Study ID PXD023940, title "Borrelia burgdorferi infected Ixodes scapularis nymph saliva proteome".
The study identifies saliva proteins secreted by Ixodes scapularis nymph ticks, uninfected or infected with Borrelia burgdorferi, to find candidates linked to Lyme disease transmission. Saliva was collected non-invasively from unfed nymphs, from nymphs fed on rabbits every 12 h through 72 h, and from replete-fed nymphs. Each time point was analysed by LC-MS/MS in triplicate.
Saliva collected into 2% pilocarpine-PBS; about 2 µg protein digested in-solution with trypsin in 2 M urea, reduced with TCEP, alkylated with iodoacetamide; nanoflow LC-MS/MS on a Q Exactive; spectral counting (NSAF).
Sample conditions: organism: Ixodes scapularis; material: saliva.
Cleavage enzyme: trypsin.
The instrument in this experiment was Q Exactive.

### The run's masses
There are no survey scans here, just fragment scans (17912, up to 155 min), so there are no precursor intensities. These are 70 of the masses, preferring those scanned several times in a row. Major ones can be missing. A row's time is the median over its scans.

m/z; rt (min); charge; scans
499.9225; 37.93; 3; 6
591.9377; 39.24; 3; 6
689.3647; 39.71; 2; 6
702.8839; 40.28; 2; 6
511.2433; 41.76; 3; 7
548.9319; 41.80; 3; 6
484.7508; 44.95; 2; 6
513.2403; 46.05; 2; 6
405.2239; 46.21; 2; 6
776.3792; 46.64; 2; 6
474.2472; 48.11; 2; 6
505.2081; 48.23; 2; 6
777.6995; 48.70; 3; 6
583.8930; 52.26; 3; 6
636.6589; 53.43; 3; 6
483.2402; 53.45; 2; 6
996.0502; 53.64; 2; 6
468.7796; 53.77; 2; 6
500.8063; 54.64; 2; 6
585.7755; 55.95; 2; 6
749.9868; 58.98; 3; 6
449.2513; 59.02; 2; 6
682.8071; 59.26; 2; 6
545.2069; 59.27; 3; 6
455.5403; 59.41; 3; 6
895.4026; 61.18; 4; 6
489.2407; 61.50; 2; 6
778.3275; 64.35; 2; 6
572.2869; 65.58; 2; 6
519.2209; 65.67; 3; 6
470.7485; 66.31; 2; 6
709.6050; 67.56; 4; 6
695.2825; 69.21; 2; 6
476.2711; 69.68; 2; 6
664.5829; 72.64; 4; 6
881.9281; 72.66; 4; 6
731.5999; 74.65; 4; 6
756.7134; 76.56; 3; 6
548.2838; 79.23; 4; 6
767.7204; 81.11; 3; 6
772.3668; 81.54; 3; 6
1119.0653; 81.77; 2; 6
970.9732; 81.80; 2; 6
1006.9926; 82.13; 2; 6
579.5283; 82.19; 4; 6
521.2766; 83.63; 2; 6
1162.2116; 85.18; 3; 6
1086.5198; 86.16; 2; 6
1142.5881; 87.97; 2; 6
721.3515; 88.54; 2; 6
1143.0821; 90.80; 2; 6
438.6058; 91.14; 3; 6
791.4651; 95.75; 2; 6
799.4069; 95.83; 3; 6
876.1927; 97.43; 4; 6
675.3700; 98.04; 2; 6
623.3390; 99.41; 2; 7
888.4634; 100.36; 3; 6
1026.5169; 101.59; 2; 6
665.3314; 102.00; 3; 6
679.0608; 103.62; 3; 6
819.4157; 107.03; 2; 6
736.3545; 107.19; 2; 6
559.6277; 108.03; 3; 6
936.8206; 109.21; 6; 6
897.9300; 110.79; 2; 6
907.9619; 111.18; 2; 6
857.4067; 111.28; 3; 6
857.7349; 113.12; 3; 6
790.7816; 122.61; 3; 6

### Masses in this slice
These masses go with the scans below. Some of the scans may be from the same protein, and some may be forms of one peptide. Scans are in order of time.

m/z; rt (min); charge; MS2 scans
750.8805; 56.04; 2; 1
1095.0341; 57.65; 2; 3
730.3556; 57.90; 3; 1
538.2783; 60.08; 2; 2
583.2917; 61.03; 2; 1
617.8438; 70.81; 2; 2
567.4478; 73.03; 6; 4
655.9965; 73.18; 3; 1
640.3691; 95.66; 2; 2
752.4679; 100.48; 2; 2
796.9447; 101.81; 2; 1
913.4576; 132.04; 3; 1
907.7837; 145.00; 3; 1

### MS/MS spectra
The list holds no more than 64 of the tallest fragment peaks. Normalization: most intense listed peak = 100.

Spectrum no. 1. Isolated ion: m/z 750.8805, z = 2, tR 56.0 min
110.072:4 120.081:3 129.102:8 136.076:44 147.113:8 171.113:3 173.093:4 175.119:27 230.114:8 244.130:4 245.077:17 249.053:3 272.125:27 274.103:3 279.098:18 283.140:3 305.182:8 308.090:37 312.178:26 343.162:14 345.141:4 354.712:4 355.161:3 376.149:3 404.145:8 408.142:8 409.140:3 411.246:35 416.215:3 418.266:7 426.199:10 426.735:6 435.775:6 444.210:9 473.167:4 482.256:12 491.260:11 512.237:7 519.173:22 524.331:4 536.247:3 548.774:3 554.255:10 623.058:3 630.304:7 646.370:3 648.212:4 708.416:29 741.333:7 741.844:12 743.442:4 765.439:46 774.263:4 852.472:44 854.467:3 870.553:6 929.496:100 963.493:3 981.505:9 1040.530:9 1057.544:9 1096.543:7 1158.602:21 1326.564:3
Assignment: GDVATQPADEVISAK
Est. probability: 99%
Competing matches: none in contention
Annotated peaks: y1-H2O 129.102, y1 147.113, a3 244.130, b3 272.125, y3 305.182, b4 343.162, a5 416.215, y4 418.266, b5-H2O 426.199, b5 444.210, int. PADEV 512.237, b6-H2O 554.255, y9 929.496, y10-NH3 1040.530, y11 1158.602

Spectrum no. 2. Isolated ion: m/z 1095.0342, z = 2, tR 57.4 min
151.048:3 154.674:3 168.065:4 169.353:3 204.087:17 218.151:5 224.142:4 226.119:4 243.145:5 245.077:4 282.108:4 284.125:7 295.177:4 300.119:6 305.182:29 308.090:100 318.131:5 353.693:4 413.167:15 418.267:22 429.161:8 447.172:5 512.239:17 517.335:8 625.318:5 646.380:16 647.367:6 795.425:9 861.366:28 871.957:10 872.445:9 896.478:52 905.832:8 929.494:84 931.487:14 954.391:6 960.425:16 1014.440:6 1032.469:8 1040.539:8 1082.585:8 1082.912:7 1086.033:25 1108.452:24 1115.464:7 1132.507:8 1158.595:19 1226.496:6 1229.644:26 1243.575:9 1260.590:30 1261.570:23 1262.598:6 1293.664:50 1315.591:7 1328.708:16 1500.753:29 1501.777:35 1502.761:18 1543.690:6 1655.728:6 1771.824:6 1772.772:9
Compared with scan 1, the neutral mass is about 688.31 Da heavier. Recurring here: that scan's y3, y4, y9 and y11. Shifted by that mass: that scan's b3 to 960.425 (b9 here), b5 to 1132.507 (b11 here).
Assignment: [+42.0106]-SSTENKGDVATQPADEVISAK
Est. probability: 99%
Competing matches: none in contention
Annotated peaks: y2 218.151, int. QP 226.119, int. NK 243.145, int. DE 245.077, int. PAD 284.125, b3-H2O 300.119, y3 305.182, b3 318.131, int. PADE 413.167, y4 418.267, b4-H2O 429.161, b4 447.172, int. PADEV 512.239, y5 517.335, int. PADEVI 625.318, y6 646.380, b8 861.366, y17(2+) 871.957, y9 929.494, b9 960.425, b10-NH3 1014.440, y10-NH3 1040.539, prec-H2O(2+) 1086.033, b11 1132.507, y11 1158.595, y12 1229.644, b12 1260.590, y13 1328.708, y15 1500.753, b15 1543.690, b16-NH3 1655.728, b17 1771.824

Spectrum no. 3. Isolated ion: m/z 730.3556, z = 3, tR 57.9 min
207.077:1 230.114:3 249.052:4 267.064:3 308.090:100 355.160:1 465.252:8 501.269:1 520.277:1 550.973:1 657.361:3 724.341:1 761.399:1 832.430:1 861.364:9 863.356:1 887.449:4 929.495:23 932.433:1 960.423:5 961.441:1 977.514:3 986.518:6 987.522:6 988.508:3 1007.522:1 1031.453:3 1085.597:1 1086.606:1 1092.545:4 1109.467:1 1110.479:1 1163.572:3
The same neutral mass as scan 2, in a different charge state. Recurring here: scan 2's b8, b9 and y9.
Assignment: [+42.0106]-SSTENKGDVATQPADEVISAK
Est. probability: 90%
Competing matches: none in contention
Annotated peaks: y9(2+) 465.252, y10-H2O(2+) 520.277, prec-H2O(3+) 724.341, y7 761.399, y8 832.430, b8 861.364, y9 929.495, a9 932.433, b9 960.423, b10 1031.453

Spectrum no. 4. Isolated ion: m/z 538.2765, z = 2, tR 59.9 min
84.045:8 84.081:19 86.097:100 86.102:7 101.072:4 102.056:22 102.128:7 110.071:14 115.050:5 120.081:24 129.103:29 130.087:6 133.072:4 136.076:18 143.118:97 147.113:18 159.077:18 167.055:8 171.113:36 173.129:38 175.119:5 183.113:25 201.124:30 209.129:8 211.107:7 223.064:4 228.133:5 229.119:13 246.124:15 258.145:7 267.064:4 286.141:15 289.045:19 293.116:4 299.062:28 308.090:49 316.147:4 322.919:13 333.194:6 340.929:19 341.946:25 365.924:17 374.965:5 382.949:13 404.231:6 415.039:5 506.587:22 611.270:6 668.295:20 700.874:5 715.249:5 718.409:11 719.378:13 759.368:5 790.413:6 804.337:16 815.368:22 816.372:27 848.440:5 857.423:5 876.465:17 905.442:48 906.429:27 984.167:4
Assignment: AVDASVEAWK
Est. probability: 90%
Competing matches: none in contention
Annotated peaks: Imm-E-H2O 84.045, Imm-K-NH3 84.081, Imm-E 102.056, y1-H2O 129.103, y1-NH3 130.087, a2 143.118, y1 147.113, b2 171.113, a3 258.145, b3 286.141, y2 333.194, y3 404.231, y6 719.378, y7 790.413, y8 905.442

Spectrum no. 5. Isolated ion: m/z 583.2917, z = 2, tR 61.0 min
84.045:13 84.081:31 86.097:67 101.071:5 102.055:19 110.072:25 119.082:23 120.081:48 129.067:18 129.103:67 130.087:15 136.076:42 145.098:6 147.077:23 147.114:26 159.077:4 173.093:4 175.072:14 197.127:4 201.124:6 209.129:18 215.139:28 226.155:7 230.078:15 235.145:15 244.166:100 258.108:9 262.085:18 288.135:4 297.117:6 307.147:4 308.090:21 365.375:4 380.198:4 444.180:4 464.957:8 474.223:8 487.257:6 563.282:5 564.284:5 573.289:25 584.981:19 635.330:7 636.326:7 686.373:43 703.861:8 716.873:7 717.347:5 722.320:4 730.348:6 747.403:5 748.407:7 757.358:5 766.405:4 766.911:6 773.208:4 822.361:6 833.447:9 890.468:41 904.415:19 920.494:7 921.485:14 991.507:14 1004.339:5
Assignment: SSTGFLVDDPK
Est. probability: 99%
Competing matches: none in contention
Annotated peaks: Imm-K-NH3 84.081, Imm-L/I 86.097, Imm-F 120.081, y1-H2O 129.103, y1-NH3 130.087, a2 147.077, y1 147.114, int. TG 159.077, b2 175.072, y2-H2O 226.155, y2 244.166, b3-H2O 258.108, y4 474.223, y9-H2O(2+) 487.257, y5 573.289, y6 686.373, y7 833.447, y8 890.468, b9-H2O 904.415, y9 991.507

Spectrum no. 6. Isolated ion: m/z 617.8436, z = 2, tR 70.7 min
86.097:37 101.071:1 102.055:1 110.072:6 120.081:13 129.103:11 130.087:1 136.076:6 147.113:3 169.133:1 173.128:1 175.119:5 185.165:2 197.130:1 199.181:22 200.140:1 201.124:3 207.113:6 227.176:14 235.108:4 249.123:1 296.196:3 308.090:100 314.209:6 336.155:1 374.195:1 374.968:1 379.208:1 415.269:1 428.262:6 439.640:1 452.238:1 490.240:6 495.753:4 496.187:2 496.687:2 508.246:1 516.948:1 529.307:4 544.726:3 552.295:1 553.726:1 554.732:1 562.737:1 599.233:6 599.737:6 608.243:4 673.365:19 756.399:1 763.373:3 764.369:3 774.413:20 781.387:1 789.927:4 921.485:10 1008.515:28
Assignment: LLSFTGSTPVGR
Est. probability: 99%
Competing matches: none in contention
Annotated peaks: Imm-L/I 86.097, Imm-F 120.081, int. PV-CO 169.133, int. LS-CO 173.128, y1 175.119, int. PV 197.130, a2 199.181, int. LS 201.124, int. SF-CO 207.113, b2 227.176, int. SF 235.108, int. FT 249.123, b3-H2O 296.196, b3 314.209, int. SFT 336.155, y4 428.262, y9-H2O(2+) 452.238, y10-H2O(2+) 495.753, y5 529.307, y11-H2O(2+) 552.295, y7 673.365, y8-H2O 756.399, y8 774.413, y9 921.485, y10 1008.515

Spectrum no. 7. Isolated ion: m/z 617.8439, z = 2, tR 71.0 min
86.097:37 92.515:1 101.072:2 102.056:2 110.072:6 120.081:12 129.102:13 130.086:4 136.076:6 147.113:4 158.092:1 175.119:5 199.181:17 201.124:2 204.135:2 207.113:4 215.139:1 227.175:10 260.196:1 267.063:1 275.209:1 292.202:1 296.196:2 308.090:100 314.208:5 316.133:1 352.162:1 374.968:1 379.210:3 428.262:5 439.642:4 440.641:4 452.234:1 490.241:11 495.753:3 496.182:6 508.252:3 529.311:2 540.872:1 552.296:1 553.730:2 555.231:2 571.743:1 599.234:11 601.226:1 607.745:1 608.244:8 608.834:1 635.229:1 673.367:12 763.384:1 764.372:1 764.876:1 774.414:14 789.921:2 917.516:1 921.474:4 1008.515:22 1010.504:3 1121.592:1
The same precursor as scan 6 and at about the same time. Shared peaks include that scan's b3, y1, y4, y5, y7, y8, y9 and y10.
Assignment: LLSFTGSTPVGR
Est. probability: 99%
Competing matches: none in contention
Annotated peaks: Imm-L/I 86.097, Imm-F 120.081, y1-NH3 158.092, y1 175.119, a2 199.181, int. LS 201.124, b2 227.175, b3-H2O 296.196, b3 314.208, y4 428.262, y9-H2O(2+) 452.234, y10-H2O(2+) 495.753, y5 529.311, y11-H2O(2+) 552.296, prec-H2O(2+) 608.834, y7 673.367, y8 774.414, y9 921.474, y10 1008.515, y11 1121.592

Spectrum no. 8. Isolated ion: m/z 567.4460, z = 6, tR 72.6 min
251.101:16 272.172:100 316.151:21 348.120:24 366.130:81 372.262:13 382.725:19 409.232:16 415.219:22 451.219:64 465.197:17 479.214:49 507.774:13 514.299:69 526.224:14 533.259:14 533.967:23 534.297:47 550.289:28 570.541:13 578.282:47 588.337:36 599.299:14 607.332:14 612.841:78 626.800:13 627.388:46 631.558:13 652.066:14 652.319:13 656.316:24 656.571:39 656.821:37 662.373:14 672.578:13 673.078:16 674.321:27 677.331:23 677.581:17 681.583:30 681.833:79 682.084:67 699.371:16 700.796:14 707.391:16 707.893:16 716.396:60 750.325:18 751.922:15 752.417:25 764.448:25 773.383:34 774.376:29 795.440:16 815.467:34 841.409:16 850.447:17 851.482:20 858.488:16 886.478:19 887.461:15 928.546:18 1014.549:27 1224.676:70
Assignment: unassigned

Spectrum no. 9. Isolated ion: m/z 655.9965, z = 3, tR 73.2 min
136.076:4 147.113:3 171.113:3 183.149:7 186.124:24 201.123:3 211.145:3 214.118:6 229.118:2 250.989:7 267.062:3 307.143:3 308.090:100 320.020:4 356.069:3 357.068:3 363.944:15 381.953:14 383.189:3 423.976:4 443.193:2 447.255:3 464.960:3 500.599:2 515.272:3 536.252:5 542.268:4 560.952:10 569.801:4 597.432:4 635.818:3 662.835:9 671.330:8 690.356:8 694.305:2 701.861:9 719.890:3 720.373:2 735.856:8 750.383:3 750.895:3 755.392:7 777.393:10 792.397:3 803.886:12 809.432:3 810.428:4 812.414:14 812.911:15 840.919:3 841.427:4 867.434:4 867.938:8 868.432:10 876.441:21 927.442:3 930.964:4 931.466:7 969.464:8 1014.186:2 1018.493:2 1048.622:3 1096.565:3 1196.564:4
Assignment: LGDPLEASTLC[+57.0215]GPLHTER
Est. probability: 90%
Competing matches: none in contention
Annotated peaks: b2 171.113, b4 383.189, y4 542.268, y15(3+) 560.952, y11(2+) 635.818, y12(2+) 671.330, y13(2+) 735.856, y14(2+) 792.397, y7 809.432, y15(2+) 840.919, y15(2+) M+1 841.427, y8 969.464, b12-H2O 1196.564

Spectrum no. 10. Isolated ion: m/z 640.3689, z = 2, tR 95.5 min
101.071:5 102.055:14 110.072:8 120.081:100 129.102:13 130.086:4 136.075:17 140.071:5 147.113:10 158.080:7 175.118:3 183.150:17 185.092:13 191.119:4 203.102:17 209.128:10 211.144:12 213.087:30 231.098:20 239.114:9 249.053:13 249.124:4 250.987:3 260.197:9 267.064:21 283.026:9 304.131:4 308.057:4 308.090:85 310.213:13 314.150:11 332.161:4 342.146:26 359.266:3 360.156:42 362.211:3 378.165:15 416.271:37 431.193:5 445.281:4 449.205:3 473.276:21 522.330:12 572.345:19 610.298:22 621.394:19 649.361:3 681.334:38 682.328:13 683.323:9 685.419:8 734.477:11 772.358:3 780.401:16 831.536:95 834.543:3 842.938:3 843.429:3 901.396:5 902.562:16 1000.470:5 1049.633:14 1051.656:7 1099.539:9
Assignment: ETFAPIVYVLK
Est. probability: 99%
Competing matches: none in contention
Annotated peaks: a1 102.055, Imm-F 120.081, y1-H2O 129.102, y1-NH3 130.086, Imm-Y 136.075, y1 147.113, int. PI-CO 183.150, a2 203.102, int. PI 211.144, b2-H2O 213.087, b2 231.098, int. TF 249.124, y2 260.197, int. PIV 310.213, y3 359.266, b3-H2O 360.156, b3 378.165, y7(2+) 416.271, b4-H2O 431.193, b4 449.205, int. PIVY 473.276, y4 522.330, int. PIVYV 572.345, y5 621.394, y6 734.477, y7 831.536, y8 902.562, y9 1049.633

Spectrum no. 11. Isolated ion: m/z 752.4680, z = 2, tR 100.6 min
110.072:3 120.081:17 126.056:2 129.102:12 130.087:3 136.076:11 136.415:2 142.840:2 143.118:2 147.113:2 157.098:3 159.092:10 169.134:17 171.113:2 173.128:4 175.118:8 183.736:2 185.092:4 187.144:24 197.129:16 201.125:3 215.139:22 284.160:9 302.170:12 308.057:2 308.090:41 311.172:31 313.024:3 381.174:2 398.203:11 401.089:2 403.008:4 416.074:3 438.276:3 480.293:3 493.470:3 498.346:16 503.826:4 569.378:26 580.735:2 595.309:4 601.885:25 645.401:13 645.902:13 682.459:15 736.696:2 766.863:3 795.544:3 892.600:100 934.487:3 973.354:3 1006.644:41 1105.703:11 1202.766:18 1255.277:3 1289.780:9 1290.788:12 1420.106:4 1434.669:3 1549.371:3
Assignment: TLSPVNPLLAPLIR
Est. probability: 99%
Competing matches: none in contention
Annotated peaks: int. SP-CO 157.098, int. LS-CO 173.128, y1 175.118, int. SP 185.092, a2 187.144, b2-H2O 197.129, int. LS 201.125, b2 215.139, b3-H2O 284.160, b3 302.170, int. PVN 311.172, int. SPVN 398.203, y4 498.346, y9(2+) 503.826, y5 569.378, b6-NH3 595.309, y11(2+) 601.885, y12(2+) 645.401, y12(2+) M+1 645.902, y6 682.459, y7 795.544, y8 892.600, y9 1006.644, y10 1105.703, y11 1202.766, y12 1289.780, y12 M+1 1290.788

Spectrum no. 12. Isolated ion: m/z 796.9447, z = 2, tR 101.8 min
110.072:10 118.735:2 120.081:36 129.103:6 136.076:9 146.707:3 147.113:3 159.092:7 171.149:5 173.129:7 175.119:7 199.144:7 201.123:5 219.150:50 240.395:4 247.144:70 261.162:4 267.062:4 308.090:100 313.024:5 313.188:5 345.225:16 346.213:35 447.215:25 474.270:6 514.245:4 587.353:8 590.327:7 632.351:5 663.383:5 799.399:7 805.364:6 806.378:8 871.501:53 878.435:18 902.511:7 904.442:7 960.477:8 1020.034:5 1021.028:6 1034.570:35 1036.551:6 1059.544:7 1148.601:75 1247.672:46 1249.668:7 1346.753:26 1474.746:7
Assignment: FVVVNYGNILEGLR
Est. probability: 99%
Competing matches: none in contention
Annotated peaks: Imm-F 120.081, Imm-Y 136.076, int. VV-CO 171.149, y1 175.119, int. VV 199.144, a2 219.150, b2 247.144, int. VVN 313.188, y3 345.225, b3 346.213, y4 474.270, y5 587.353, y8 871.501, y9 1034.570, y10 1148.601, y11 1247.672, y12 1346.753

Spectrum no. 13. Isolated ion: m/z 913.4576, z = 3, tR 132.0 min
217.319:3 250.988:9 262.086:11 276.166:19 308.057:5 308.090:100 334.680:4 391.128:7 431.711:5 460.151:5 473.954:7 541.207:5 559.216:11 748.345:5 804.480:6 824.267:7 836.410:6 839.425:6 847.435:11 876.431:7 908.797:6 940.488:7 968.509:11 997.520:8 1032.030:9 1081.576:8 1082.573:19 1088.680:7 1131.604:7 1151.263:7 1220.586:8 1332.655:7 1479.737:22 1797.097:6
Assignment: C[+57.0215]TESVVQGIATIFLDDIKDEIDTR
Est. probability: 90%
Competing matches: none in contention
Annotated peaks: b2 262.086, y2 276.166, b3 391.128, b4-H2O 460.151, b5-H2O 559.216, y6 748.345, y14(2+) 847.435, y7 876.431, y18(2+) 1032.030, y19(2+) 1081.576, y11 1332.655, y12 1479.737

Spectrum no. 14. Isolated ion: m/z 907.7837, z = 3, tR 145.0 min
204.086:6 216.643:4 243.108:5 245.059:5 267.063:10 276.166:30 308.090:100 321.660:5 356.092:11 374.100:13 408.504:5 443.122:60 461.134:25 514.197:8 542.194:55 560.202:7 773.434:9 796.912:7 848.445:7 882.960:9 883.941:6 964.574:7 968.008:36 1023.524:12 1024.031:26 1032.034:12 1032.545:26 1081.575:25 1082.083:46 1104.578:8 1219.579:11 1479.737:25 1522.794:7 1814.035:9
Assignment: C[+39.9949]TESVVQGIATIFLDDIKDEIDTR
Est. probability: 40%
Competing matches: anything else, 60%
Annotated peaks: b2 245.059, y2 276.166, b3-H2O 356.092, b3 374.100, b4-H2O 443.122, b4 461.134, b5-H2O 542.194, b5 560.202, y13(2+) 796.912, y15(2+) 882.960, y17(2+) 968.008, y18-NH3(2+) 1023.524, y18-NH3(2+) M+1 1024.031, y18(2+) 1032.034, y19(2+) 1081.575, y19(2+) M+1 1082.083, y10 1219.579, y12 1479.737

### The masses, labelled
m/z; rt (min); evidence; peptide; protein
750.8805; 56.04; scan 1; GDVATQPADEVISAK; Putative regulatory subunit of protein phosphatase 1 ppz1p and subunit of ppcdc (A0A4D5RS96)
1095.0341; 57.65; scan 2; [+42.0106]-SSTENKGDVATQPADEVISAK; Putative regulatory subunit of protein phosphatase 1 ppz1p and subunit of ppcdc (A0A4D5RS96)
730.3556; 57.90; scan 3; [+42.0106]-SSTENKGDVATQPADEVISAK; Putative regulatory subunit of protein phosphatase 1 ppz1p and subunit of ppcdc (A0A4D5RS96)
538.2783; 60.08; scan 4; AVDASVEAWK; aldehyde dehydrogenase (NAD(+)) (B7PZG8)
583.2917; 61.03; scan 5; SSTGFLVDDPK; aldehyde dehydrogenase (NAD(+)) (B7PZG8)
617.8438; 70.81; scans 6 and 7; LLSFTGSTPVGR; aldehyde dehydrogenase (NAD(+)) (B7PZG8)
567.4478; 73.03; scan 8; not assigned; -
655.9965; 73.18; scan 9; LGDPLEASTLC[+57.0215]GPLHTER; aldehyde dehydrogenase (NAD(+)) (B7PZG8)
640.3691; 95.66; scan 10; ETFAPIVYVLK; aldehyde dehydrogenase (NAD(+)) (B7PZG8)
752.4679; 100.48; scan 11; TLSPVNPLLAPLIR; Metalloendopeptidase (B7P1X1)
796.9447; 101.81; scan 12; FVVVNYGNILEGLR; Metalloendopeptidase (B7P1X1)
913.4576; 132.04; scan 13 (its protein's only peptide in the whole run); C[+57.0215]TESVVQGIATIFLDDIKDEIDTR; Secreted protein, putative (B7QH76) (rests on one peptide)
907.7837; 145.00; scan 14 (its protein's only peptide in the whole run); C[+39.9949]TESVVQGIATIFLDDIKDEIDTR (only a guess); Secreted protein, putative (B7QH76), if the peptide is right (rests on one peptide)

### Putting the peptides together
- Scans 1, 2 and 3: 2 peptides of Putative regulatory subunit of protein phosphatase 1 ppz1p and subunit of ppcdc (A0A4D5RS96). These scans cover residues 2-22 of its 117 residues.
- Scans 4, 5, 6, 7, 9 and 10: 5 peptides of aldehyde dehydrogenase (NAD(+)) (IscW_ISCW020189, B7PZG8). These scans cover residues 50-60, 113-122, 291-302, 381-398 and 449-459 of its 561 residues.
- Scans 11 and 12: 2 peptides of Metalloendopeptidase (IscW_ISCW016405, B7P1X1). These scans cover residues 190-203 and 240-253 of its 432 residues.